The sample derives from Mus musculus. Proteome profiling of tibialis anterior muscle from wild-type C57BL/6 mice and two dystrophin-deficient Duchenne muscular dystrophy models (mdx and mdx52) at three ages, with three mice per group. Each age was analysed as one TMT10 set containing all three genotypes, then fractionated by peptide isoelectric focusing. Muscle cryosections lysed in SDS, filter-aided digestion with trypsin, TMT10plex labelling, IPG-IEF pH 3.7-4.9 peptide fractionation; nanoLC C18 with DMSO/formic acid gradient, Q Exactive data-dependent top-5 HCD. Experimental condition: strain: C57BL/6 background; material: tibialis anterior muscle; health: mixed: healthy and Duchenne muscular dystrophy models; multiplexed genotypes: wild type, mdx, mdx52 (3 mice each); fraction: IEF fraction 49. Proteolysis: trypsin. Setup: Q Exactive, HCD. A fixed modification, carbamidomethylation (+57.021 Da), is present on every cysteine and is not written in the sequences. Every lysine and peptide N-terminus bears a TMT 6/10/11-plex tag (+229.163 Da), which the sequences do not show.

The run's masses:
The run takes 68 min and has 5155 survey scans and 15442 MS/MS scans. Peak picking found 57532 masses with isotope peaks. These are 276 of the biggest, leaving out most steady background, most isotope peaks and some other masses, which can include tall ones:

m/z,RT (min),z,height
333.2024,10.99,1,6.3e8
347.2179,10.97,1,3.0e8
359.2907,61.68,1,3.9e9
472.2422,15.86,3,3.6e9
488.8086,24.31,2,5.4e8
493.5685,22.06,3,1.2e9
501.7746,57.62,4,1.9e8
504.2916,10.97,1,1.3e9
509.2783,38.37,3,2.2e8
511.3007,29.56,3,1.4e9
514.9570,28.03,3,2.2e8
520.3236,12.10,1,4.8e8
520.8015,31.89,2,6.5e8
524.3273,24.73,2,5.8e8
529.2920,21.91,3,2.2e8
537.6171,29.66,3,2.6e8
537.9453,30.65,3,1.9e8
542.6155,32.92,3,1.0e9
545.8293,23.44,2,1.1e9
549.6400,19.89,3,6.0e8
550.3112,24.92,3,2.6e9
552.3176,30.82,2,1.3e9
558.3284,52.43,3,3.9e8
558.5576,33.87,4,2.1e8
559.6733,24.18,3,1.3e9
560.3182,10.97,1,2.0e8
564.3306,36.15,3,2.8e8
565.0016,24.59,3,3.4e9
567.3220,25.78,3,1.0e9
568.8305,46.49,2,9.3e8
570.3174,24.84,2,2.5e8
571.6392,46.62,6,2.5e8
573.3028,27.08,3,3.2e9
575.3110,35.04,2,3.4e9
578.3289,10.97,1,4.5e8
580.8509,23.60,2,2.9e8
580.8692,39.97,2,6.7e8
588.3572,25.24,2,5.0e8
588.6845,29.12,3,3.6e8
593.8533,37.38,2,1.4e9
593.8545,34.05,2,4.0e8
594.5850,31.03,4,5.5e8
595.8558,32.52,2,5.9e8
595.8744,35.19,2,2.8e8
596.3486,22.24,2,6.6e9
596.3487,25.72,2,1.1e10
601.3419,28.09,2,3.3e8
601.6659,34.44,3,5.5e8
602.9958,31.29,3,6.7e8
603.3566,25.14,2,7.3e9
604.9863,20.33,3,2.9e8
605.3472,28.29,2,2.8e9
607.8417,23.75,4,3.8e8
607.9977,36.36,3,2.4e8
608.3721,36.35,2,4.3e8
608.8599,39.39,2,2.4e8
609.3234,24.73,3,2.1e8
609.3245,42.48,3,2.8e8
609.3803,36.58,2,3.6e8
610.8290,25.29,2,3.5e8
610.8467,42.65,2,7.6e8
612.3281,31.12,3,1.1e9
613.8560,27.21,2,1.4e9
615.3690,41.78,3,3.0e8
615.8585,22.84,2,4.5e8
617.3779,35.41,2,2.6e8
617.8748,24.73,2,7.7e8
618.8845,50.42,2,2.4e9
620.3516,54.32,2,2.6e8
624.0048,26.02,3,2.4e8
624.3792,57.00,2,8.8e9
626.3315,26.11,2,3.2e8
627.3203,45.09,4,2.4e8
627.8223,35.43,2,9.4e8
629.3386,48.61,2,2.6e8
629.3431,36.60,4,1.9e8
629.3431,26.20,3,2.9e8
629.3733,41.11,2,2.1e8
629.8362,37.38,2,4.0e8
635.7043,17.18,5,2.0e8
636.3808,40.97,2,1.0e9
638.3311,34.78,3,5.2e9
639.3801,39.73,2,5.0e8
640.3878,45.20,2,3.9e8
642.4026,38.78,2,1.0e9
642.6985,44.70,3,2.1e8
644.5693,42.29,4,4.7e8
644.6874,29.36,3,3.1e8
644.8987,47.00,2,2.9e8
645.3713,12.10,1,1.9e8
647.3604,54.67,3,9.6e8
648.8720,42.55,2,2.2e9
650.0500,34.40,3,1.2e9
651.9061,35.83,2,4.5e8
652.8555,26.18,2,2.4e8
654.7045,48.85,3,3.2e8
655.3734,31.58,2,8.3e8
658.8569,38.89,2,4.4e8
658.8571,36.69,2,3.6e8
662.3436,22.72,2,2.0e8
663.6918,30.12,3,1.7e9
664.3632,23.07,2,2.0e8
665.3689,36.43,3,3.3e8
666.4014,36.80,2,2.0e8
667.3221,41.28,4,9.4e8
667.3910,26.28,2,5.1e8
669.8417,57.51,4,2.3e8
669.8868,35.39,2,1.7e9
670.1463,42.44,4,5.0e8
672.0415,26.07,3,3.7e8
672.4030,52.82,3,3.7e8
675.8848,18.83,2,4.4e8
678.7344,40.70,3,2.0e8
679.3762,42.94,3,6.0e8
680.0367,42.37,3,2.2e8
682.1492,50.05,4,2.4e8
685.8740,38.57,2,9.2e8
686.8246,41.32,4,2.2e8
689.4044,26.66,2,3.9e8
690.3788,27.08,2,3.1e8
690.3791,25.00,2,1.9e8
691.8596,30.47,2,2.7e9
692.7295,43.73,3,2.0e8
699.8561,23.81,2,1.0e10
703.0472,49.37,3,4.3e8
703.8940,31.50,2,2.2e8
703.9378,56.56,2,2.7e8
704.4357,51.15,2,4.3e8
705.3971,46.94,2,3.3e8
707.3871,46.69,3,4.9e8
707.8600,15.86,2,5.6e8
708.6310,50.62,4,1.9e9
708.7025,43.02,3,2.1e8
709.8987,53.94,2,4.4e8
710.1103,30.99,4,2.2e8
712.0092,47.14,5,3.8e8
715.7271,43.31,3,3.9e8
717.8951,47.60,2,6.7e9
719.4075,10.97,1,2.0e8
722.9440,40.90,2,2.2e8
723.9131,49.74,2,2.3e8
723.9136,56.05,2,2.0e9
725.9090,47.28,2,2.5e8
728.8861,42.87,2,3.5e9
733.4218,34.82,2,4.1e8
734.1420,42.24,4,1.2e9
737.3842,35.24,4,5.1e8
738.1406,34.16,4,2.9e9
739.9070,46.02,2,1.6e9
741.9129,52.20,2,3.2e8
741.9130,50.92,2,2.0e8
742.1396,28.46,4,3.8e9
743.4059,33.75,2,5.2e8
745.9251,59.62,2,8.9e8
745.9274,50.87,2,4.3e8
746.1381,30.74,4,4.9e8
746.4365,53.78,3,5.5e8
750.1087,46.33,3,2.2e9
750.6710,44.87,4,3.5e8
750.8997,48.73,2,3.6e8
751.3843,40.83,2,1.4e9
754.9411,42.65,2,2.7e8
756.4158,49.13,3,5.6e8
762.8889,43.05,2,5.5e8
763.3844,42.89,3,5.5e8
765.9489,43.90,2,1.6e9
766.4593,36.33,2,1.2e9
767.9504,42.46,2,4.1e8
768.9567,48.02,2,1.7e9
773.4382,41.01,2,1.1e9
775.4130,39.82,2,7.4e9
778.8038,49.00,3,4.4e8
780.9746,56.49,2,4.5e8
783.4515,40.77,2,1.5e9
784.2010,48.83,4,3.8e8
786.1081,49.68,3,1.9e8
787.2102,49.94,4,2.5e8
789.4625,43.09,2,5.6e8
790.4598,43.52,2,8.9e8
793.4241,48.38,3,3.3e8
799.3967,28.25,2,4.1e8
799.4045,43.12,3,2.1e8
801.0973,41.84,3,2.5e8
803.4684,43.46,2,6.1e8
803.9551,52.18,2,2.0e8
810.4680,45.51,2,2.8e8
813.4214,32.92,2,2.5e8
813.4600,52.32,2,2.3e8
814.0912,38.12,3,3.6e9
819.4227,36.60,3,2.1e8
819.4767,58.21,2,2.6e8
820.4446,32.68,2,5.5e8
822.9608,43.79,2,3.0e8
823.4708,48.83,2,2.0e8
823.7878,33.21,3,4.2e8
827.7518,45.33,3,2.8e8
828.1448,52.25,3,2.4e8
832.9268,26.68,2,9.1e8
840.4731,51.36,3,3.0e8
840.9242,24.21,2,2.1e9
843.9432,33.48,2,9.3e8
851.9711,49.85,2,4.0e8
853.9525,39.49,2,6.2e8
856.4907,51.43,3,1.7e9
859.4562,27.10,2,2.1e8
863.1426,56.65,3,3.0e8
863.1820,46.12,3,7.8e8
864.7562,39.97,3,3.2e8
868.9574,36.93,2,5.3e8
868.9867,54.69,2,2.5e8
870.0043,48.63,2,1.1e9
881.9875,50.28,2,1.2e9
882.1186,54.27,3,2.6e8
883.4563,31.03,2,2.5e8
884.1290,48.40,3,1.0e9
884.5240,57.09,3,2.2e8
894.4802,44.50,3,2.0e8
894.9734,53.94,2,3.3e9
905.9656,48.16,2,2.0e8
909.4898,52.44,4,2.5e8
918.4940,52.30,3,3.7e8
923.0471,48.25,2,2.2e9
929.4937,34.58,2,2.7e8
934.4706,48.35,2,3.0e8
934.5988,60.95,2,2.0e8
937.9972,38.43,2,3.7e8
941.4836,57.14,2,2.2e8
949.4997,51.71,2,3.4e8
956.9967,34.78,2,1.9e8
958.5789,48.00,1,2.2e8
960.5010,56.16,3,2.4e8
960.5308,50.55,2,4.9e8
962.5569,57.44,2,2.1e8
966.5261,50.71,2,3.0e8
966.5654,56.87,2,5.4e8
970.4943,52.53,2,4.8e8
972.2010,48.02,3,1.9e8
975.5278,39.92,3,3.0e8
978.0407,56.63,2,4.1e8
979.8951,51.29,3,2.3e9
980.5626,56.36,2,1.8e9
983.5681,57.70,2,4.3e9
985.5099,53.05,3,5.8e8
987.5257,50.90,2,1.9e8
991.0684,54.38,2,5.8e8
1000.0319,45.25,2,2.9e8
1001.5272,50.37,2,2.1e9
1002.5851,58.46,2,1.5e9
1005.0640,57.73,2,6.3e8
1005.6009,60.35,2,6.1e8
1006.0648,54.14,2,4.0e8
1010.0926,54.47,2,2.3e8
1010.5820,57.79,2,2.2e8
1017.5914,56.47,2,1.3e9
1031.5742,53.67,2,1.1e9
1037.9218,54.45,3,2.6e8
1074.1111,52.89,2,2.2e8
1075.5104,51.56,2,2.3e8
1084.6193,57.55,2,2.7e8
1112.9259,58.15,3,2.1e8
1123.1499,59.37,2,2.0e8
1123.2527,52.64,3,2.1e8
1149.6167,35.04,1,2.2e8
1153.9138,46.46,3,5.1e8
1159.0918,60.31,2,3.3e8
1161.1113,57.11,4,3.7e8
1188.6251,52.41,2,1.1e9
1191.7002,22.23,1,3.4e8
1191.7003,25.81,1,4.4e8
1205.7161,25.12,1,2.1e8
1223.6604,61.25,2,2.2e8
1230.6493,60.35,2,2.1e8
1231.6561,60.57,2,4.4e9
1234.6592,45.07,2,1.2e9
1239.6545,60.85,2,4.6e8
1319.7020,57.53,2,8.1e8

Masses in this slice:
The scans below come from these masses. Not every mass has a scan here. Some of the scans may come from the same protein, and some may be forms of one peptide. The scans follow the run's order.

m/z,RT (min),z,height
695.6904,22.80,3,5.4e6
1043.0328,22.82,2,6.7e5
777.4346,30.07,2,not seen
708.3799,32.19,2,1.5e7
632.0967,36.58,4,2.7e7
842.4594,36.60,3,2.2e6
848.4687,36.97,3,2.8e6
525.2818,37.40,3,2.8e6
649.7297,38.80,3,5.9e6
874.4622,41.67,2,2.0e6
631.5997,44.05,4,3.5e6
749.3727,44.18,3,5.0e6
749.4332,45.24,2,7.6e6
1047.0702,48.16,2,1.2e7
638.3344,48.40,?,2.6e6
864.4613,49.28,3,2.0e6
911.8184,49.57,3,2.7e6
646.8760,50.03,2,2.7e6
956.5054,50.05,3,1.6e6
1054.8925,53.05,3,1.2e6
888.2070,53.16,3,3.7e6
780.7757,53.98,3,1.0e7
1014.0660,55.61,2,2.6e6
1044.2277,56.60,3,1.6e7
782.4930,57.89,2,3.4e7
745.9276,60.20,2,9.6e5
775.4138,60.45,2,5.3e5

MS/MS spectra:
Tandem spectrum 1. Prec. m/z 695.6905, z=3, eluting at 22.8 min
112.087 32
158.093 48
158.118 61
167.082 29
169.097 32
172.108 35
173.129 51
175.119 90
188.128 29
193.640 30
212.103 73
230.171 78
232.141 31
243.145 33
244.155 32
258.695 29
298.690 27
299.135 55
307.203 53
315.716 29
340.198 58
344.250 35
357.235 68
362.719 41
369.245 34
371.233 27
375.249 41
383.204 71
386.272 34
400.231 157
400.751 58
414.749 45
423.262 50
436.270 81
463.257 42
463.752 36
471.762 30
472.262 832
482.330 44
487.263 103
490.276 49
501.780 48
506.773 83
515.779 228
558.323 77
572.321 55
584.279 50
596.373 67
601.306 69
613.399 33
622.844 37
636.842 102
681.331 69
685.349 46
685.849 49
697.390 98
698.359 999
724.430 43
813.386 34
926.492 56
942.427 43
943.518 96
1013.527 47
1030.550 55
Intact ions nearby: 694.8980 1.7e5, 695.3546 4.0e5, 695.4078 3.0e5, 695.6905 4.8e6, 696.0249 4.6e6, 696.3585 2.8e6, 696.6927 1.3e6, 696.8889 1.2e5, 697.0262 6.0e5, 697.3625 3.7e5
Putative peptide: RLNQSDSIEDPNSPAGR (firm)
Protein: Protein Hook homolog 3 (Hook3, Q8BUK6)
Peak identities:
112.087 imm. R-NH3
158.093 y1-NH3+
169.097 PA internal
175.119 y1+
193.640 b1++
212.103 PN internal
230.171 cleaved tag
232.141 y2+
298.690 b3-NH3++
299.135 PNS internal
307.203 b3++
362.719 b4-NH3++
371.233 b4++
383.204 y4-NH3+
386.272 b1+
400.231 y4+
414.749 b5++
463.257 b6-H2O++
463.752 b6-NH3++
472.262 b6++
482.330 b2-NH3+
487.263 y5+
506.773 b7-H2O++
515.779 b7++
572.321 b8++
584.279 y6-NH3+
596.373 b3-NH3+
601.306 y6+
613.399 b3+
636.842 b9++
681.331 y7-NH3+
685.349 b10-H2O++
685.849 b10-NH3++
698.359 y7+
724.430 b4-NH3+
813.386 y8+
926.492 b6-NH3+
942.427 y9+
943.518 b6+
1013.527 b7-NH3+
1030.550 b7+

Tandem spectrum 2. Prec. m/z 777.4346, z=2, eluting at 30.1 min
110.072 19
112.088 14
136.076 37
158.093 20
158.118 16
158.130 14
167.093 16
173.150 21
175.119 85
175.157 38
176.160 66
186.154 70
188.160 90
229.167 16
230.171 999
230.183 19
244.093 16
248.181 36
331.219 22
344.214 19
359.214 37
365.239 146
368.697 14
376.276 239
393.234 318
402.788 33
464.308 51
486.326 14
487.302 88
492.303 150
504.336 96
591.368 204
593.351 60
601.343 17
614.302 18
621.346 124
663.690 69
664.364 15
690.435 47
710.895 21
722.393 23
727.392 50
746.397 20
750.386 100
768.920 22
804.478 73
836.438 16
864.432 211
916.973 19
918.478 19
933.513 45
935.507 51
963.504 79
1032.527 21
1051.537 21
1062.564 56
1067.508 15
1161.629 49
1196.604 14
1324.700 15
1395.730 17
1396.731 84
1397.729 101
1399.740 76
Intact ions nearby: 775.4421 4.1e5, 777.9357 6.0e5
Putative peptide: YVEENVSQK (firm)
Protein: Sodium/hydrogen exchanger 2 (Slc9a2, Q3ZAS0)
Peak identities:
136.076 imm. Y
230.171 cleaved tag
244.093 EN internal
365.239 a1+
376.276 y1+
393.234 b1+
464.308 a2+
486.326 y2-H2O+
492.303 b2+
504.336 y2+
591.368 y3+
593.351 a3+
621.346 b3+
690.435 y4+
722.393 a4+
750.386 b4+
768.920 precursor-NH3++
804.478 y5+
836.438 a5+
864.432 b5+
933.513 y6+
935.507 a6+
963.504 b6+
1032.527 b7-H2O+
1062.564 y7+
1161.629 y8+

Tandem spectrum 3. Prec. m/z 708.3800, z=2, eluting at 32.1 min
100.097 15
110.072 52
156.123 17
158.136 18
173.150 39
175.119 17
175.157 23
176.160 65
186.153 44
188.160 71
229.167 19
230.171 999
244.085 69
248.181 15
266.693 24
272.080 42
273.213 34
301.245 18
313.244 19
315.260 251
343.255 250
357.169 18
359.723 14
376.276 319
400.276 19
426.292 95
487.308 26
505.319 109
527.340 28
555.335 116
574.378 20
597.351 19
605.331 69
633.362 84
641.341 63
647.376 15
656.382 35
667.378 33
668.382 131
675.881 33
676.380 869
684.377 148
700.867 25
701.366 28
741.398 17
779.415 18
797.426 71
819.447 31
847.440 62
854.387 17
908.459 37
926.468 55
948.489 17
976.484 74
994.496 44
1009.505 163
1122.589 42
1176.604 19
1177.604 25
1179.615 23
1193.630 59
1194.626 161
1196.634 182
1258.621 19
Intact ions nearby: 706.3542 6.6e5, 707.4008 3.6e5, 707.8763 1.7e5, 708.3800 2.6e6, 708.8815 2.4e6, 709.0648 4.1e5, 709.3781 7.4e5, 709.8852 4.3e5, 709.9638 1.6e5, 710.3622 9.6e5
Putative peptide: LM[Oxidation]EEYEK (firm)
Protein: Alpha-actinin-3 (Actn3, O88990)
Peak identities:
230.171 cleaved tag
315.260 a1+
343.255 b1+
376.276 y1+
426.292 b2-CH4SO+
487.308 y2-H2O+
505.319 y2+
555.335 b3-CH4SO+
668.382 y3+
676.380 precursor-CH4SO++
684.377 b4-CH4SO+
779.415 y4-H2O+
797.426 y4+
847.440 b5-CH4SO+
908.459 y5-H2O+
926.468 y5+
976.484 b6-CH4SO+
1009.505 y6-CH4SO+

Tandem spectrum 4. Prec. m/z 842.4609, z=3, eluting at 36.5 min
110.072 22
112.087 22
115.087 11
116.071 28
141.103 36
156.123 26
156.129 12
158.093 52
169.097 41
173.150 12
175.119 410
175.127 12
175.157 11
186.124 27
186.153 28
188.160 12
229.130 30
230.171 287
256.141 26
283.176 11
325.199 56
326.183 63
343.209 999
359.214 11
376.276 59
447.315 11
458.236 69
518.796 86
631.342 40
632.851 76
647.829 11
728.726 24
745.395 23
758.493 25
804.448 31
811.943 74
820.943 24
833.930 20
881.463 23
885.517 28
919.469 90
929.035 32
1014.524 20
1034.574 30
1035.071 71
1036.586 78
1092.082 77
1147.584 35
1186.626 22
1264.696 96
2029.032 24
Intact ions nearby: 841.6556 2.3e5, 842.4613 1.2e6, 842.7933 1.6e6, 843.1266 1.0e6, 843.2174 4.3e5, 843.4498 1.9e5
Putative peptide: NGKYDLDFKSPDDPAR (good)
Protein: Beta-enolase (Eno3, P21550)
Peak identities:
112.087 imm. R-NH3
141.103 PA-CO internal
158.093 y1-NH3+
169.097 PA internal
175.119 y1+
229.130 y2-NH3+
230.171 cleaved tag
325.199 y3-H2O+
326.183 y3-NH3+
343.209 y3+
458.236 y4+
518.796 b5++
631.342 y9++
632.851 b7++
745.395 y11++
758.493 b3+
1034.574 b12++
1035.071 b12++ 13C
1036.586 b5+
1092.082 b13++
1264.696 b7+

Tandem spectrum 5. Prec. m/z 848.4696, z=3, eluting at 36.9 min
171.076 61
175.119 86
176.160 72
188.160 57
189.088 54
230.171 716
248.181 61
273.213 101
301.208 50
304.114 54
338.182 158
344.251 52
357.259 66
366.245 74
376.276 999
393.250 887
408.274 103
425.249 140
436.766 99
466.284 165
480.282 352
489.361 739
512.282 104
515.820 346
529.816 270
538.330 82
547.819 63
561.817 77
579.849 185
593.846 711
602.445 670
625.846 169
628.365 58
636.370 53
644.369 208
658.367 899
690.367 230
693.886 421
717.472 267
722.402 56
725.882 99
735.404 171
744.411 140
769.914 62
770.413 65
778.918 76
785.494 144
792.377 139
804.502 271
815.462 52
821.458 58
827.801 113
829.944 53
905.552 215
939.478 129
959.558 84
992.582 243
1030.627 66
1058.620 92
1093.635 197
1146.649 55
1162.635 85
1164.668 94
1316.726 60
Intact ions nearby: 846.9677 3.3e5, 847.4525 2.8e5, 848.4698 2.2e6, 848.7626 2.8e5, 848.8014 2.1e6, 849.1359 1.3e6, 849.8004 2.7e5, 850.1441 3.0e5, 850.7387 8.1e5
Putative peptide: M[Oxidation]KDSSVQEATSTSDILK (firm)
Protein: Serine/arginine repetitive matrix protein 1 (Srrm1, Q52KI8)
Peak identities:
230.171 cleaved tag
304.114 TSD internal
376.276 y1+
425.249 b3++
489.361 y2+
512.282 b5++
561.817 b6++
602.445 y3+
625.846 b7++
690.367 b8++
717.472 y4+
725.882 b9++
785.494 b3-CH4SO+
804.502 y5+
905.552 y6+
959.558 b5-CH4SO+
992.582 y7+
1058.620 b6-CH4SO+
1093.635 y8+
1146.649 y9-H2O+
1164.668 y9+

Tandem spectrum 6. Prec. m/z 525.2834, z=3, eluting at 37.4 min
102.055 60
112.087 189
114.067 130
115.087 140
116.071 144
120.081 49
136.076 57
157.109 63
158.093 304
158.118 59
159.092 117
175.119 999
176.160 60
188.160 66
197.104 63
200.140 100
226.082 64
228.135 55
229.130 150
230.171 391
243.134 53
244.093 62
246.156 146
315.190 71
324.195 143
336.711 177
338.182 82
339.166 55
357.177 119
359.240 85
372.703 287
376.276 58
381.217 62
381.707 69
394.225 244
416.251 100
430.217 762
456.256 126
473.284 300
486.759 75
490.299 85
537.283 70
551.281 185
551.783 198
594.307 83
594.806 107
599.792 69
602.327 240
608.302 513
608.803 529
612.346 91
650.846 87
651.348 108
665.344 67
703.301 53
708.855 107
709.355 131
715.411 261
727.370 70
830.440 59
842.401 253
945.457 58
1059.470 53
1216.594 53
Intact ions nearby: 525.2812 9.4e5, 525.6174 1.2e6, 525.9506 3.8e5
Putative peptide: WGRDDIENIAR (firm)
Protein: SWI/SNF-related matrix-associated actin-dependent regulator of chromatin subfamily A member 5 (Smarca5, Q91ZW3)
Peak identities:
102.055 imm. E
112.087 imm. R-NH3
157.109 y1-H2O+
158.093 y1-NH3+
159.092 imm. W
175.119 y1+
200.140 NI-CO internal
226.082 EN-H2O internal
228.135 NI internal
229.130 y2-NH3+
230.171 cleaved tag
243.134 IE internal
244.093 EN internal
246.156 y2+
315.190 b3++
339.166 IEN-H2O internal
357.177 IEN internal
359.240 y3+
372.703 b4++
416.251 b1+
430.217 b5++
456.256 y4-NH3+
473.284 y4+
486.759 b6++
551.281 b7++
551.783 b7++ 13C
599.792 b8-NH3++
602.327 y5+
608.302 b8++
608.803 b8++ 13C
612.346 b3-NH3+
715.411 y6+
727.370 b4-NH3+
830.440 y7+
842.401 b5-NH3+
945.457 y8+

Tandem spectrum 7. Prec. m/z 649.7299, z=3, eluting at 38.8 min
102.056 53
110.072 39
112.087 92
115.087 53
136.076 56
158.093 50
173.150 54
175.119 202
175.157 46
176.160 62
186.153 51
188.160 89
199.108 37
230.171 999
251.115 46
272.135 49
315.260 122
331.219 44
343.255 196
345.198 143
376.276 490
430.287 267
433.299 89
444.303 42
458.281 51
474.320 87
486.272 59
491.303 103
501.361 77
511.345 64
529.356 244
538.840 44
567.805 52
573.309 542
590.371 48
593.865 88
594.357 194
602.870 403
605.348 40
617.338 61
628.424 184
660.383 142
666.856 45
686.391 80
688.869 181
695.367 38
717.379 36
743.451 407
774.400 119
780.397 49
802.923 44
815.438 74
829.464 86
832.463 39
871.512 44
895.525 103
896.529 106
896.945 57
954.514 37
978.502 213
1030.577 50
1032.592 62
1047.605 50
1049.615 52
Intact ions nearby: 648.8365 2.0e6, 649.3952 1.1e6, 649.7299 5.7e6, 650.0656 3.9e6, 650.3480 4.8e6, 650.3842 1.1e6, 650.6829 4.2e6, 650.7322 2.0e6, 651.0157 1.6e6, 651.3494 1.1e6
Putative peptide: LSVVDQEKVDK (firm)
Protein: Beta-enolase (Eno3, P21550)
Peak identities:
102.056 imm. E
230.171 cleaved tag
315.260 a1+
343.255 b1+
376.276 y1+
430.287 b2+
474.320 y4++
491.303 y2+
501.361 a3+
511.345 b3-H2O+
529.356 b3+
538.840 y5++
590.371 y3+
593.865 y6-H2O++
594.357 y6-NH3++
602.870 y6++
628.424 b4+
660.383 y7++
743.451 b5+
871.512 b6+

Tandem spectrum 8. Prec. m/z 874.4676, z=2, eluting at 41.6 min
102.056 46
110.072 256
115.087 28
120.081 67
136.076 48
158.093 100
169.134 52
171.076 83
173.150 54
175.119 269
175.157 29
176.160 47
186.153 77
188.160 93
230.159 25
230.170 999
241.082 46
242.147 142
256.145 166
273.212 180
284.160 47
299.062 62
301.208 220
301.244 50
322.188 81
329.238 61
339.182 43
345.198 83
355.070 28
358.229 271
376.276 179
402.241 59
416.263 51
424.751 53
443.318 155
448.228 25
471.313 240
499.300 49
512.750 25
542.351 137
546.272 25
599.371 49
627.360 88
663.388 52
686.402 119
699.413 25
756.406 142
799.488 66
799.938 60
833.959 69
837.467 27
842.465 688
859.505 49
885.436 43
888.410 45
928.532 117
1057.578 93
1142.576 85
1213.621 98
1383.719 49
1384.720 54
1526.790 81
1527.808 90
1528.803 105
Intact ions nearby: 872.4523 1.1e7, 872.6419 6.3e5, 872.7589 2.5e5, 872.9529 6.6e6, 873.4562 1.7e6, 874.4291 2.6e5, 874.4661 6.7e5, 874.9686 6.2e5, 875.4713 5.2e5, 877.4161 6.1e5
Putative peptide: AGLAGSLEEQM[Oxidation]AGLR (firm)
Protein: Alpha-actinin-3 (Actn3, O88990)
Peak identities:
102.056 imm. E
158.093 y1-NH3+
175.119 y1+
230.170 cleaved tag
273.212 a1+
301.208 b1+
358.229 b2+
416.263 y4+
443.318 a3+
471.313 b3+
499.300 y5-CH4SO+
542.351 b4+
546.272 y5-NH3+
599.371 b5+
627.360 y6-CH4SO+
686.402 b6+
756.406 y7-CH4SO+
799.488 b7+
842.465 precursor-CH4SO++
928.532 b8+
1057.578 b9+
1142.576 y11-CH4SO+
1213.621 y12-CH4SO+
1383.719 y14-CH4SO+
1384.720 y14-CH4SO+ 13C

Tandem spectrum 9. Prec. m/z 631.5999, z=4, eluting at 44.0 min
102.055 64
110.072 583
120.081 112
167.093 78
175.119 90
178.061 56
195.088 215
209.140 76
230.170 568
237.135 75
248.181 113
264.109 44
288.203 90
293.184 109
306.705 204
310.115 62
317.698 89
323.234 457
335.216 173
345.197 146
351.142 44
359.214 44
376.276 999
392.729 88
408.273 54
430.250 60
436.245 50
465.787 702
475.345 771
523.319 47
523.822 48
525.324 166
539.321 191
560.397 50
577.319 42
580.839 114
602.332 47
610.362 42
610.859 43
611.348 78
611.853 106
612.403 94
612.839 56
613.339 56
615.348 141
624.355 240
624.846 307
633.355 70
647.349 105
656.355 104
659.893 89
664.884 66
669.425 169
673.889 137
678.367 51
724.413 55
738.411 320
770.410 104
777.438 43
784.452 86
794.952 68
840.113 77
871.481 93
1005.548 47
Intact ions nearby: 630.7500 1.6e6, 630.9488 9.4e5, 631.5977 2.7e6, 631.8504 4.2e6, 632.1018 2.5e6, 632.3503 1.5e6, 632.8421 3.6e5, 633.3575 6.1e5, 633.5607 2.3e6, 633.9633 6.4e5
Putative peptide: DLKDFM[Oxidation]SVELSDGHVK (firm)
Protein: Laminin subunit alpha-2 (Lama2, Q60675)
Peak identities:
102.055 imm. E
110.072 imm. H
120.081 imm. F
167.093 GH-CO internal
195.088 GH internal
209.140 HV-CO internal
230.170 cleaved tag
237.135 HV internal
306.705 y3++
310.115 DGH internal
335.216 y4++
345.197 b1+
376.276 y1+
392.729 y5++
408.273 b3++
436.245 y6++
465.787 b4++
475.345 y2+
539.321 b5++
612.403 y3+
612.839 b6++
613.339 b6++ 13C
647.349 b7-H2O++
656.355 b7++
669.425 y4+
770.410 b9++
784.452 y5+
871.481 y6+

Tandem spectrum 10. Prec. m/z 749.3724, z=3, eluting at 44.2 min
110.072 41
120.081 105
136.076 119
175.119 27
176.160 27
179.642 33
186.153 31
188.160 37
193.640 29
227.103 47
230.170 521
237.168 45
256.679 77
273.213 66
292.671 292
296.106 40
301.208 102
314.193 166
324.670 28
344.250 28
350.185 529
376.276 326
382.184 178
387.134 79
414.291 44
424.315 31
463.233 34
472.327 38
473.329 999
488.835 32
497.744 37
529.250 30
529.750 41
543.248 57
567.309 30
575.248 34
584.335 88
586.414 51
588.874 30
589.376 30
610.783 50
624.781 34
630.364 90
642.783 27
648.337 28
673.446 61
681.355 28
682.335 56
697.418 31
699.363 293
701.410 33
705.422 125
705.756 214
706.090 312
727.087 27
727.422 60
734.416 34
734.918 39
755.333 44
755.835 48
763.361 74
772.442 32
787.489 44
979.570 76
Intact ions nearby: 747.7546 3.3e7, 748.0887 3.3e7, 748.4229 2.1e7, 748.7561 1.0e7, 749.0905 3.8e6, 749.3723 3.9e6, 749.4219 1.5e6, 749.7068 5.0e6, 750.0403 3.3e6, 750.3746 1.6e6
Putative peptide: RM[Oxidation]DDPECYFNSLPK (firm)
Protein: Kynurenine--oxoglutarate transaminase 3 (Kyat3, Q71RI9)
Peak identities:
120.081 imm. F
136.076 imm. Y
193.640 b1++
230.170 cleaved tag
237.168 y2++
324.670 b3++
376.276 y1+
382.184 b4++
387.134 PEC internal
473.329 y2+
575.248 b7++
584.335 b3-CH4SO+
586.414 y3+
648.337 b3+
673.446 y4+
699.363 b4-CH4SO+
763.361 b4+
787.489 y5+

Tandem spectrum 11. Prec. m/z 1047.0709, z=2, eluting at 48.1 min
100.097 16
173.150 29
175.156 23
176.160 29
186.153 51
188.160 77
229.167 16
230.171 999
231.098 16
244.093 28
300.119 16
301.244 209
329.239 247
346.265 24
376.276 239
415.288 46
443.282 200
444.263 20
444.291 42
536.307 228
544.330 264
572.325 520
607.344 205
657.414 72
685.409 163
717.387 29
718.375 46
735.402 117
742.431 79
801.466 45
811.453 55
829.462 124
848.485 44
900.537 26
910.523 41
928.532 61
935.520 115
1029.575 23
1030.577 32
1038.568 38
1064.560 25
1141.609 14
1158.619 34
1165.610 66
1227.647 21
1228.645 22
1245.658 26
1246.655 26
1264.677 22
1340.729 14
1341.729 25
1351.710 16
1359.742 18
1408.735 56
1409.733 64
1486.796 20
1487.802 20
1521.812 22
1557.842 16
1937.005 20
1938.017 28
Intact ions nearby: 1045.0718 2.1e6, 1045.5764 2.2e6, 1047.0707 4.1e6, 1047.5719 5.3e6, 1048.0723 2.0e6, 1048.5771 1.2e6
Putative peptide: VNQ[Deamidated]IGSVTESIQACK (fair) or VNQ[Deamidated]IGSVTESLQACK (speculative) or VN[Deamidated]QIGSVTESLQACK (speculative)
Protein: Beta-enolase (Eno3, P21550) (or a close relative)
Peak identities (first sequence):
230.171 cleaved tag
231.098 TE internal
244.093 NQ[Deamidated] internal
301.244 a1+
329.239 b1+
376.276 y1+
415.288 a2+
443.282 b2+
536.307 y2+
544.330 a3+
572.325 b3+
607.344 y3+
657.414 a4+
685.409 b4+
718.375 y4-NH3+
735.402 y4+
742.431 b5+
801.466 a6+
811.453 b6-H2O+
829.462 b6+
848.485 y5+
900.537 a7+
910.523 b7-H2O+
928.532 b7+
935.520 y6+
1029.575 b8+
1064.560 y7+
1158.619 b9+
1165.610 y8+
1227.647 b10-H2O+
1228.645 b10-H2O+ 13C
1245.658 b10+
1246.655 b10+ 13C
1264.677 y9+
1340.729 b11-H2O+
1351.710 y10+
1408.735 y11+
1409.733 y11+ 13C
1486.796 b12+
1487.802 b12+ 13C
1521.812 y12+
1557.842 b13+

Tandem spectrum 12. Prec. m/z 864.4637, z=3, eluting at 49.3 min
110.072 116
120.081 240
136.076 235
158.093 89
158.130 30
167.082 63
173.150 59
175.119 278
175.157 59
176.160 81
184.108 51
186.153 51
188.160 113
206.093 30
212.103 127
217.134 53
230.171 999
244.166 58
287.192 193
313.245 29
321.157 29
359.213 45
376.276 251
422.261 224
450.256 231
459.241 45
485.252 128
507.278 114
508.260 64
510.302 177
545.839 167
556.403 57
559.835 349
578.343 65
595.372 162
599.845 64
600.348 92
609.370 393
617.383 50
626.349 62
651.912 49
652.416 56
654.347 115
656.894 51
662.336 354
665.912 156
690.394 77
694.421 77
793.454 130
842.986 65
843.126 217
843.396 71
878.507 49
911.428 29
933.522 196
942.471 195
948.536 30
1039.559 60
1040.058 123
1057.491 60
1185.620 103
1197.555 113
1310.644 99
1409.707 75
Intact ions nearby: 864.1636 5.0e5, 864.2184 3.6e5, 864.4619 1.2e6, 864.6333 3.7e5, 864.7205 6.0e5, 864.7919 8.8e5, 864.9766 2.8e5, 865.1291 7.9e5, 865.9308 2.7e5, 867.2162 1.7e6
Putative peptide: GYPDKVVIGM[Oxidation]DVAASEFYR (good)
Protein: Beta-enolase (Eno3, P21550)
Peak identities:
120.081 imm. F
136.076 imm. Y
158.093 y1-NH3+
175.119 y1+
230.171 cleaved tag
287.192 b1+
321.157 y2-NH3+
422.261 a2+
450.256 b2+
485.252 y3+
510.302 b5++
556.403 KVV internal
559.835 b6++
609.370 b7++
662.336 b4+
665.912 b8++
694.421 b9++
843.126 precursor-CH4SO+++
843.396 y7+
942.471 y8+
1057.491 y9+
1197.555 y11-CH4SO+
1310.644 y12-CH4SO+
1409.707 y13-CH4SO+

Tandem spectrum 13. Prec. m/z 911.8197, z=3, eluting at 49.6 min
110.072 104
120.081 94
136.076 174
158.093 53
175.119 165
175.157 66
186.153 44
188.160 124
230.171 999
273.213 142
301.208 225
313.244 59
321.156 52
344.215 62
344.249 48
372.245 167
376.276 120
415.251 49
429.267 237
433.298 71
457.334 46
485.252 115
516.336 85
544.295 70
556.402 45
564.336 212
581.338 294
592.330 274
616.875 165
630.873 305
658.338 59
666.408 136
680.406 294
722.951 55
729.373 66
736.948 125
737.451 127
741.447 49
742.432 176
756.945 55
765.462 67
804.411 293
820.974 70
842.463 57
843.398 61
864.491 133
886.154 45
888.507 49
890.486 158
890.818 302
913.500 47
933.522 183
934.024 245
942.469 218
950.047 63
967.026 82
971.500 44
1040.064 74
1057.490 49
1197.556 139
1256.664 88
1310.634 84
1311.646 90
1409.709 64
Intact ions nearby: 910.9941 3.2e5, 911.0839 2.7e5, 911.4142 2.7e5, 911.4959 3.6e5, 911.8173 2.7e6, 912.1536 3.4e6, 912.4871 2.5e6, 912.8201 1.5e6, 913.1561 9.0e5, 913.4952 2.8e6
Against scan 12, this peptide measures about 142.07 Da heavier. The peaks in common include scan 12's y1+, y3+, y7+, y8+ and y9+. Moved by the same mass, divided by the ion's charge: that scan's b1+ to 429.267 (b3+ here), b2+ to 592.330 (b4+ here), b4+ to 804.411 (b6+ here), b5++ to 581.338 (b7++ here), b6++ to 630.873 (b8++ here).
Putative peptide: AAGYPDKVVIGM[Oxidation]DVAASEFYR (firm)
Protein: Beta-enolase (Eno3, P21550)
Peak identities:
120.081 imm. F
136.076 imm. Y
158.093 y1-NH3+
175.119 y1+
230.171 cleaved tag
273.213 a1+
301.208 b1+
321.156 y2-NH3+
344.249 a2+
372.245 b2+
429.267 b3+
457.334 KV internal
485.252 y3+
556.402 KVV internal
564.336 a4+
581.338 b7++
592.330 b4+
630.873 b8++
680.406 b9++
736.948 b10++
737.451 b10++ 13C
756.945 b11-NH3++
765.462 b11++
804.411 b6+
843.398 y7+
890.486 precursor-CH4SO+++
890.818 precursor-CH4SO+++ 13C
942.469 y8+
1057.490 y9+
1197.556 y11-CH4SO+
1310.634 y12-CH4SO+
1311.646 y12-CH4SO+ 13C
1409.709 y13-CH4SO+

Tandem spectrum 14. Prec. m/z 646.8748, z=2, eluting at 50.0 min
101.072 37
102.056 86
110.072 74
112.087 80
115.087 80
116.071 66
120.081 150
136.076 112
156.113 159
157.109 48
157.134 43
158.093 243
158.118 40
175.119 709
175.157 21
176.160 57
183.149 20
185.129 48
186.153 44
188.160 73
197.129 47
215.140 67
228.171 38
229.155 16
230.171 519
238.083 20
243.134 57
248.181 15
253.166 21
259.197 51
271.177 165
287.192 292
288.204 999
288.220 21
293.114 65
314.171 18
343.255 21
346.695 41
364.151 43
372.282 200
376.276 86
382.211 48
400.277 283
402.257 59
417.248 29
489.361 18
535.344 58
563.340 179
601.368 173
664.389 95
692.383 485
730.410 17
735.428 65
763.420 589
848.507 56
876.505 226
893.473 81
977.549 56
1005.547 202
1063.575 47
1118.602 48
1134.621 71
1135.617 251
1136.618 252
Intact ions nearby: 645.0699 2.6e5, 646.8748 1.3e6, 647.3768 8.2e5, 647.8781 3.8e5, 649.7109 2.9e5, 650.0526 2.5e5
Putative peptide: GIYEALELR (firm)
Protein: Beta-enolase (Eno3, P21550) (or a close relative)
Peak identities:
102.056 imm. E
112.087 imm. R-NH3
136.076 imm. Y
157.109 y1-H2O+
157.134 AL-CO internal
158.093 y1-NH3+
175.119 y1+
185.129 AL internal
215.140 LE-CO internal
230.171 cleaved tag
243.134 LE internal
259.197 a1+
271.177 y2-NH3+
287.192 b1+
288.204 y2+
293.114 YE internal
314.171 EAL internal
364.151 YEA internal
372.282 a2+
400.277 b2+
417.248 y3+
535.344 a3+
563.340 b3+
601.368 y5+
664.389 a4+
692.383 b4+
730.410 y6+
735.428 a5+
763.420 b5+
848.507 a6+
876.505 b6+
893.473 y7+
977.549 a7+
1005.547 b7+

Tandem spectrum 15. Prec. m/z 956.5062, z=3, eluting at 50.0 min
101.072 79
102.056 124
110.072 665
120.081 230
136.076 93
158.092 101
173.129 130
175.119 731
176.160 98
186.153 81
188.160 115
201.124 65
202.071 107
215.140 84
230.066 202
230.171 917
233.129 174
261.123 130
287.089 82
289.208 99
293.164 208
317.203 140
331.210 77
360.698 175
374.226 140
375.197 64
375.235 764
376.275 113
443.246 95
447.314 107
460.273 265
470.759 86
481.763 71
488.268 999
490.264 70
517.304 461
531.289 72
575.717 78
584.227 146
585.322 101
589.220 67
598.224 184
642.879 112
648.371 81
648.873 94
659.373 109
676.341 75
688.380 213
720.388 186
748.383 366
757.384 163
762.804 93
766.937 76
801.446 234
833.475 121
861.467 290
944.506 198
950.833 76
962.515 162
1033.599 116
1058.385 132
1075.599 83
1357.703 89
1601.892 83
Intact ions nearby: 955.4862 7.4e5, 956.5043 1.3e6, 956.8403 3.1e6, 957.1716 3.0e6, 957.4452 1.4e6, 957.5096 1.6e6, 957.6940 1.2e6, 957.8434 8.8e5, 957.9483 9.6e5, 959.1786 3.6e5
Putative peptide: SGNPYITLSSQDINN[Deamidated]KWDTVR (good) or SGNPYITLSSQDIN[Deamidated]NKWDTVR (speculative)
These differ only in where the modification sits.
Protein: Alpha-actinin-3 (Actn3, O88990)
Peak identities (first sequence):
101.072 imm. Q
136.076 imm. Y
158.092 y1-NH3+
173.129 LS-CO internal
175.119 y1+
201.124 LS internal
215.140 IT internal
230.171 cleaved tag
233.129 PY-CO internal
261.123 PY internal
289.208 a1+
317.203 b1+
374.226 b2+
375.235 y3+
460.273 a3+
488.268 b3+
490.264 y4+
517.304 y6++
585.322 b4+
659.373 N[Deamidated]KW internal
676.341 y5+
688.380 y9++
720.388 a5+
748.383 b5+
833.475 a6+
861.467 b6+
944.506 b7-H2O+
950.833 precursor-NH3+++
962.515 b7+
1033.599 y6+
1075.599 b8+

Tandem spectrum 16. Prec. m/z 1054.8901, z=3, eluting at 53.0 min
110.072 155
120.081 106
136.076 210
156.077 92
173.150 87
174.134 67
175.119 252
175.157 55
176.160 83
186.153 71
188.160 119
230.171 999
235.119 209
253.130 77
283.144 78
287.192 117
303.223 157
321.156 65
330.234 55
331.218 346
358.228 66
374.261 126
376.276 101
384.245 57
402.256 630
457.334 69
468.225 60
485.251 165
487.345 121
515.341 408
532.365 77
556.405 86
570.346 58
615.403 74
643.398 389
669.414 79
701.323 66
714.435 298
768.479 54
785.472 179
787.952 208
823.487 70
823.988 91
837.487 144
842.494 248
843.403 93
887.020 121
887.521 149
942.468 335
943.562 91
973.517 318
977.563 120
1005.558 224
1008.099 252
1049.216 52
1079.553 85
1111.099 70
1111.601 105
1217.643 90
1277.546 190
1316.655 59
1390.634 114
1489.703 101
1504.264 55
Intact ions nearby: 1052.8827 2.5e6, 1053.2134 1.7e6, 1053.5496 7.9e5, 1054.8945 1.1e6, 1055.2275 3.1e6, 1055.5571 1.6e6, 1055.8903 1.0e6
Compared with scan 13, this peptide measures about 429.21 Da heavier. Shared peaks include that scan's y1+, y3+, y7+ and y8+.
Putative peptide: TAIQAAGYPDKVVIGM[Dioxidation]DVAASEFYR (good)
Protein: Beta-enolase (Eno3, P21550)
Peak identities:
120.081 imm. F
136.076 imm. Y
175.119 y1+
230.171 cleaved tag
303.223 a1+
321.156 y2-NH3+
331.218 b1+
374.261 a2+
384.245 b2-H2O+
402.256 b2+
457.334 KV internal
468.225 y3-NH3+
485.251 y3+
487.345 a3+
515.341 b3+
556.405 KVV internal
570.346 PDK internal
615.403 a4+
643.398 b4+
669.414 PDKV internal
701.323 y5+
714.435 b5+
768.479 PDKVV internal
785.472 b6+
787.952 b11++
837.487 b12++
842.494 b7+
843.403 y7+
887.020 b13++
887.521 b13++ 13C
942.468 y8+
943.562 b14++
973.517 y15++
977.563 a8+
1005.558 b8+
1049.216 precursor-NH3+++
1079.553 y17++
1111.099 b17++
1111.601 b17++ 13C
1217.643 b10+
1277.546 y11+
1390.634 y12+
1489.703 y13+

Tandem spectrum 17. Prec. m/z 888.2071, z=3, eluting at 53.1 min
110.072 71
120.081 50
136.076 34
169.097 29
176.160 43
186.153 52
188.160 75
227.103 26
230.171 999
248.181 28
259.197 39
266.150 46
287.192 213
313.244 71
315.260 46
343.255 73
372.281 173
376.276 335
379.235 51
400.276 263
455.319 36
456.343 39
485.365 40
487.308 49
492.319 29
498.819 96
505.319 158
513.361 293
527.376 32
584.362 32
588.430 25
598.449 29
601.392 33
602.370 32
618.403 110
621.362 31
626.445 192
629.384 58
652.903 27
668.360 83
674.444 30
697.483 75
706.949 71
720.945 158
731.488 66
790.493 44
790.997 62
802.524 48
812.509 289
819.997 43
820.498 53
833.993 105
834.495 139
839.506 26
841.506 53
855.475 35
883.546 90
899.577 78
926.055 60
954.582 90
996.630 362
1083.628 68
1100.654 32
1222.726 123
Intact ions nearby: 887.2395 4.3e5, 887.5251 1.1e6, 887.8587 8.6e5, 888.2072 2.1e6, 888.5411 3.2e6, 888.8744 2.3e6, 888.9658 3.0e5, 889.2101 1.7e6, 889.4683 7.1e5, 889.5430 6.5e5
Putative peptide: GILLADAAEKPEPPALLEK (firm)
Protein: Cardiac-enriched FHL2-interacting protein (CEFIP, D3Z1D3)
Peak identities:
169.097 PA internal
227.103 PE internal
230.171 cleaved tag
259.197 a1+
266.150 PPA internal
287.192 b1+
372.281 a2+
376.276 y1+
379.235 PPAL internal
400.276 b2+
455.319 KP internal
485.365 a3+
487.308 y2-H2O+
492.319 PPALL internal
498.819 y7++
505.319 y2+
513.361 b3+
584.362 EKP internal
598.449 a4+
618.403 y3+
621.362 PPALLE internal
626.445 b4+
629.384 AAEK internal
697.483 b5+
720.945 b10++
731.488 y4+
790.493 y10++
790.997 y10++ 13C
802.524 y5+
812.509 b6+
833.993 b12++
834.495 b12++ 13C
883.546 b7+
899.577 y6+
926.055 y13++
954.582 b8+
996.630 y7+
1083.628 b9+
1222.726 y9+

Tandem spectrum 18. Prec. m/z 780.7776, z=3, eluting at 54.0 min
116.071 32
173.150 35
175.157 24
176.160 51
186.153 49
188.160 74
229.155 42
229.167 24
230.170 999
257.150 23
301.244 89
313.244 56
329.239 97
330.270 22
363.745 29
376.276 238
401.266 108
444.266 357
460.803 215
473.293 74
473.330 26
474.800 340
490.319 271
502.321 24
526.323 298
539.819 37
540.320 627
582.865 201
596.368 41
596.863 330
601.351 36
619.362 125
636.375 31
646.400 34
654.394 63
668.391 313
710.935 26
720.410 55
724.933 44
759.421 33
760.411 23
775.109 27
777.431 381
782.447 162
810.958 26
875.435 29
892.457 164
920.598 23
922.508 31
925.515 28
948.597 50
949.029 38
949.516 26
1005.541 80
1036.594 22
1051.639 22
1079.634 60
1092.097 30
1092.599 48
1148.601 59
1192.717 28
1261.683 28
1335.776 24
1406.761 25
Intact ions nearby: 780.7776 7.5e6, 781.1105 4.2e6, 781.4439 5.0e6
Putative peptide: VDKFMIE[Methyl]LDGTENK (good)
Protein: Beta-enolase (Eno3, P21550)
Peak identities:
229.155 IE[Methyl]-CO internal
230.170 cleaved tag
257.150 IE[Methyl] internal
301.244 a1+
329.239 b1+
376.276 y1+
401.266 b3++
444.266 b2+
473.293 y2-NH3+
474.800 b4++
490.319 y2+
540.320 b5++
596.863 b6++
601.351 y3-H2O+
619.362 y3+
636.375 KFM internal
668.391 b7++
720.410 y4+
724.933 b8++
759.421 y5-H2O+
760.411 y5-NH3+
777.431 y5+
782.447 b9++
810.958 b10++
875.435 y6-NH3+
892.457 y6+
920.598 a4+
948.597 b4+
949.029 y12++
1005.541 y7+
1051.639 a5+
1079.634 b5+
1148.601 y8+
1192.717 b6+
1261.683 y9+
1335.776 b7+

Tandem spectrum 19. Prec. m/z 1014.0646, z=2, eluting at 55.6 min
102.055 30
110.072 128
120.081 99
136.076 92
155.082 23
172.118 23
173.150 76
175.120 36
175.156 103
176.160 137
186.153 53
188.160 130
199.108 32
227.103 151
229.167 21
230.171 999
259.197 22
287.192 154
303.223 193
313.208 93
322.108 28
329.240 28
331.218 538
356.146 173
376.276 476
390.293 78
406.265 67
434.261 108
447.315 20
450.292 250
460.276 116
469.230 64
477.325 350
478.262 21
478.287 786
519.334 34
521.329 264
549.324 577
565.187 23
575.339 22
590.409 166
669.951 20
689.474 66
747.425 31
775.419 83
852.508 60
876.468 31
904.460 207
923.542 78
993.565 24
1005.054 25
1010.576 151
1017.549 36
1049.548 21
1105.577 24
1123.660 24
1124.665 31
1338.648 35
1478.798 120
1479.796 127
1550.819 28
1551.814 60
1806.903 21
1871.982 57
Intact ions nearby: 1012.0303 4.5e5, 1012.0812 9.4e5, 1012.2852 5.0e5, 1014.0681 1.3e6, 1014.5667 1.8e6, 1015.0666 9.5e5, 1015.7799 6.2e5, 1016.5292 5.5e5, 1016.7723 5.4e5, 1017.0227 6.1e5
Putative peptide: TFAPEEISAM[Dioxidation]VLTK (good)
Protein: Endoplasmic reticulum chaperone BiP (Hspa5, P20029)
Peak identities:
102.055 imm. E
120.081 imm. F
199.108 PE-CO internal
227.103 PE internal
230.171 cleaved tag
303.223 a1+
322.108 SAM[Dioxidation] internal
331.218 b1+
356.146 PEE internal
376.276 y1+
450.292 a2+
460.276 b2-H2O+
469.230 PEEI internal
477.325 y2+
478.287 b2+
521.329 a3+
549.324 b3+
590.409 y3+
689.474 y4+
747.425 a5+
775.419 b5+
852.508 y5+
876.468 a6+
904.460 b6+
923.542 y6+
1005.054 precursor-H2O++
1010.576 y7+
1017.549 b7+
1123.660 y8+
1124.665 y8+ 13C
1338.648 b10+
1478.798 y11+
1479.796 y11+ 13C

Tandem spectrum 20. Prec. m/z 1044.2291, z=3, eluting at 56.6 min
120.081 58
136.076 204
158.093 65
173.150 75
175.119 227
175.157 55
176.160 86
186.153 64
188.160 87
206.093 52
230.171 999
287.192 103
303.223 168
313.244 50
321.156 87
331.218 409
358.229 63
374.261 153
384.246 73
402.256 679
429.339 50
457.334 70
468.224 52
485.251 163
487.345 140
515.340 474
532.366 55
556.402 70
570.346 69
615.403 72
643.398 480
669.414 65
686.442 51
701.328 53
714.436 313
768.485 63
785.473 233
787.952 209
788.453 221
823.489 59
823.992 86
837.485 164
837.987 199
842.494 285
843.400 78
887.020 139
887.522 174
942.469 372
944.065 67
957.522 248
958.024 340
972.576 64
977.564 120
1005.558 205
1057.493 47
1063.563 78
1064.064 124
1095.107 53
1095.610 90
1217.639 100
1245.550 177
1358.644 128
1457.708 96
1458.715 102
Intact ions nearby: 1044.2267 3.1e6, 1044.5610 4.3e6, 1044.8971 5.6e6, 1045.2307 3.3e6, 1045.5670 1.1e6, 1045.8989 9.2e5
Against scan 16, this peptide measures about 31.98 Da lighter. Recurring here: that scan's b11++, b12++, b13++, y1+, y3+, y5+, y7+ and y8+. Shifted by that mass, divided by the ion's charge: scan 16's b17++ to 1095.107, y11+ to 1245.550, y12+ to 1358.644, y13+ to 1457.708, y15++ to 957.522.
Putative peptide: TAIQAAGYPDKVVIGMDVAASEFYR (firm)
Protein: Beta-enolase (Eno3, P21550)
Peak identities:
120.081 imm. F
136.076 imm. Y
158.093 y1-NH3+
175.119 y1+
230.171 cleaved tag
303.223 a1+
321.156 y2-NH3+
331.218 b1+
374.261 a2+
384.246 b2-H2O+
402.256 b2+
429.339 KV-CO internal
457.334 KV internal
468.224 y3-NH3+
485.251 y3+
487.345 a3+
515.340 b3+
556.402 KVV internal
570.346 PDK internal
615.403 a4+
643.398 b4+
669.414 PDKV internal
686.442 a5+
701.328 y5+
714.436 b5+
768.485 PDKVV internal
785.473 b6+
787.952 b11++
788.453 b11++ 13C
837.485 b12++
837.987 b12++ 13C
842.494 b7+
843.400 y7+
887.020 b13++
887.522 b13++ 13C
942.469 y8+
957.522 y15++
958.024 y15++ 13C
977.564 a8+
1005.558 b8+
1057.493 y9+
1063.563 y17++
1064.064 y17++ 13C
1095.107 b17++
1095.610 b17++ 13C
1217.639 b10+
1245.550 y11+
1358.644 y12+
1457.708 y13+
1458.715 y13+ 13C

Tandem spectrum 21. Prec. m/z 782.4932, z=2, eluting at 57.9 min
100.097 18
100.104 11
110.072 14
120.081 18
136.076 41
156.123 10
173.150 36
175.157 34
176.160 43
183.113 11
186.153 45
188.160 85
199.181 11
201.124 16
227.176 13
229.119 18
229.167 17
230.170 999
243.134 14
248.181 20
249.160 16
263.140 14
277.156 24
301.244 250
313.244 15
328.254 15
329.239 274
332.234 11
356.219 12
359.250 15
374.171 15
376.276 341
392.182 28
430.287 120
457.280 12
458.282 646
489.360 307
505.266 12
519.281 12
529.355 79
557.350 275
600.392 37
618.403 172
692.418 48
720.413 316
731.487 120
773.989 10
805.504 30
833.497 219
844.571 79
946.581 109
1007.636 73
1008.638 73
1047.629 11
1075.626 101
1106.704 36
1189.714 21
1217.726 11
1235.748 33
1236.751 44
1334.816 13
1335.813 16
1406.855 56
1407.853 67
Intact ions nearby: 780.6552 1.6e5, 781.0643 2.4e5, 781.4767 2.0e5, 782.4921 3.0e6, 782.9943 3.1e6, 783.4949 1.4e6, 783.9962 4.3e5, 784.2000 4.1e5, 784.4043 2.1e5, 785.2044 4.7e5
Putative peptide: VEVYLLELK (firm)
Protein: Ubiquitin carboxyl-terminal hydrolase 4 (Usp4, P35123)
Peak identities:
136.076 imm. Y
199.181 LL-CO internal
201.124 EV-CO internal
227.176 LL internal
229.119 EV internal
230.170 cleaved tag
243.134 LE internal
249.160 YL-CO internal
263.140 VY internal
277.156 YL internal
301.244 a1+
329.239 b1+
356.219 LLE internal
359.250 y1-NH3+
374.171 EVY-H2O internal
376.276 y1+
392.182 EVY internal
430.287 a2+
458.282 b2+
489.360 y2+
505.266 EVYL internal
519.281 YLLE internal
529.355 a3+
557.350 b3+
600.392 y3-H2O+
618.403 y3+
692.418 a4+
720.413 b4+
731.487 y4+
805.504 a5+
833.497 b5+
844.571 y5+
946.581 b6+
1007.636 y6+
1008.638 y6+ 13C
1047.629 a7+
1075.626 b7+
1106.704 y7+
1217.726 y8-H2O+
1235.748 y8+
1236.751 y8+ 13C

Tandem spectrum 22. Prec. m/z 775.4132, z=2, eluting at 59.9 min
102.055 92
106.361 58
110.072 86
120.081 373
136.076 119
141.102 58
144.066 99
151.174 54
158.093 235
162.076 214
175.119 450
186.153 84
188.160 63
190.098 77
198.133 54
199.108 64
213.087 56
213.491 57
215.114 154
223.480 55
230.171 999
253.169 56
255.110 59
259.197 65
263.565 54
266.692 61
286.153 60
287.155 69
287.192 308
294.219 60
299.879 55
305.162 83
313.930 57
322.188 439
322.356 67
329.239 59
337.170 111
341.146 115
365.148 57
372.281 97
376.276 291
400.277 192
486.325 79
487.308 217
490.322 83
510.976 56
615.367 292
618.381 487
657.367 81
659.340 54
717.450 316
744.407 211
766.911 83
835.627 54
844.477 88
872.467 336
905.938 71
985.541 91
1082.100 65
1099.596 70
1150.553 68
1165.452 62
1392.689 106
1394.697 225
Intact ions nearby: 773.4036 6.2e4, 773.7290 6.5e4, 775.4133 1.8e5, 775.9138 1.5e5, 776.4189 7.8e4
Putative peptide: GLSQEQLNEFR (firm)
Protein: Alpha-actinin-3 (Actn3, O88990)
Peak identities:
102.055 imm. E
120.081 imm. F
158.093 y1-NH3+
175.119 y1+
230.171 cleaved tag
259.197 a1+
287.192 b1+
305.162 y2-NH3+
322.188 y2+
372.281 a2+
400.277 b2+
487.308 b3+
615.367 b4+
744.407 b5+
844.477 a6+
872.467 b6+
1099.596 b8+
1150.553 y9+

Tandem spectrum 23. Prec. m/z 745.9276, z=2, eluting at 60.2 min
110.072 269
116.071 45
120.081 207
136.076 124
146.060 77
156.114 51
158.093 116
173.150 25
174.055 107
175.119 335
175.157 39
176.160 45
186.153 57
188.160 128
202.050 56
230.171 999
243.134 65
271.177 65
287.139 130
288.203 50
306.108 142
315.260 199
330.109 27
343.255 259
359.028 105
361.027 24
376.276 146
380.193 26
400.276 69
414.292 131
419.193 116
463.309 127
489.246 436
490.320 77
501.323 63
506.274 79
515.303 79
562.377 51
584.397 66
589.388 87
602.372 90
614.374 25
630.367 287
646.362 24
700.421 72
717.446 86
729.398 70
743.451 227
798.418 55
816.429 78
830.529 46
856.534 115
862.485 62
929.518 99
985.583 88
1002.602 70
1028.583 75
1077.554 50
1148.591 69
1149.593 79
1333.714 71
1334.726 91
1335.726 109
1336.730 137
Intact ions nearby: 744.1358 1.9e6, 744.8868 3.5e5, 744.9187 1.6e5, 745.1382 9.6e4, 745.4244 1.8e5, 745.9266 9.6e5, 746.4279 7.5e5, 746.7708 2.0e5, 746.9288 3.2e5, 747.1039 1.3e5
Putative peptide: LASELLEW[Dioxidation]IR (good)
Protein: Alpha-actinin-3 (Actn3, O88990) (or a close relative)
Peak identities:
158.093 y1-NH3+
175.119 y1+
230.171 cleaved tag
271.177 y2-NH3+
288.203 y2+
315.260 a1+
343.255 b1+
414.292 b2+
489.246 y3-NH3+
501.323 b3+
506.274 y3+
602.372 a4+
630.367 b4+
743.451 b5+
856.534 b6+
985.583 b7+
1077.554 y8+
1148.591 y9+
1149.593 y9+ 13C

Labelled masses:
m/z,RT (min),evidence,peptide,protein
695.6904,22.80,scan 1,RLNQSDSIEDPNSPAGR,Hook3
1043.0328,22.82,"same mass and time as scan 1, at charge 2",RLNQSDSIEDPNSPAGR,Hook3
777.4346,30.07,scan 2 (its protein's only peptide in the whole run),YVEENVSQK,Slc9a2 (rests on one peptide)
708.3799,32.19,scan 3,LM[Oxidation]EEYEK,Actn3
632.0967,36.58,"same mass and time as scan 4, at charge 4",NGKYDLDFKSPDDPAR,Eno3
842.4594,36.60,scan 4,NGKYDLDFKSPDDPAR,Eno3
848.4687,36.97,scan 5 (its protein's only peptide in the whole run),M[Oxidation]KDSSVQEATSTSDILK,Srrm1 (rests on one peptide)
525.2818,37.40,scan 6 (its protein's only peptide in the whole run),WGRDDIENIAR,Smarca5 (rests on one peptide)
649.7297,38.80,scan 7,LSVVDQEKVDK,Eno3
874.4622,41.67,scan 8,AGLAGSLEEQM[Oxidation]AGLR,Actn3
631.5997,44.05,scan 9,DLKDFM[Oxidation]SVELSDGHVK,Lama2
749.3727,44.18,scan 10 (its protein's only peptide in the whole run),RM[Oxidation]DDPECYFNSLPK,Kyat3 (rests on one peptide)
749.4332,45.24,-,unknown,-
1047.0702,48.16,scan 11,VNQ[Deamidated]IGSVTESIQACK (site uncertain),Eno3 (or a close relative)
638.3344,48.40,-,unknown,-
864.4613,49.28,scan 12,GYPDKVVIGM[Oxidation]DVAASEFYR,Eno3
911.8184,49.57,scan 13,AAGYPDKVVIGM[Oxidation]DVAASEFYR,Eno3
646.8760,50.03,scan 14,GIYEALELR,Eno3 (or a close relative)
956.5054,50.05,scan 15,SGNPYITLSSQDINN[Deamidated]KWDTVR (site uncertain),Actn3
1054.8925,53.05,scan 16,TAIQAAGYPDKVVIGM[Dioxidation]DVAASEFYR,Eno3
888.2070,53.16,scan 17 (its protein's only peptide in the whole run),GILLADAAEKPEPPALLEK,CEFIP (rests on one peptide)
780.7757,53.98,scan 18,VDKFMIE[Methyl]LDGTENK,Eno3
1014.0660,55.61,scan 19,TFAPEEISAM[Dioxidation]VLTK,Hspa5
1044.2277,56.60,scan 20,TAIQAAGYPDKVVIGMDVAASEFYR,Eno3
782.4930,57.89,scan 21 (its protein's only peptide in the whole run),VEVYLLELK,Usp4 (rests on one peptide)
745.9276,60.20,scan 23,LASELLEW[Dioxidation]IR,Actn3 (or a close relative)
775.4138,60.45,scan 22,GLSQEQLNEFR,Actn3

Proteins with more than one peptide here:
- Scans 3, 8, 15, 22 and 23: 5 peptides of Alpha-actinin-3 (Actn3, O88990). These scans cover residues 288-304, 601-621, 671-685 and 755-765 of its 900 residues. 1 of the peptides could also come from a close relative.
- Scans 4, 7, 11, 12, 13, 14, 16, 18 and 20: 8 peptides of Beta-enolase (Eno3, P21550). These scans cover residues 42-50, 82-103, 229-269 and 344-358 of its 434 residues. 2 of the peptides could also come from a close relative.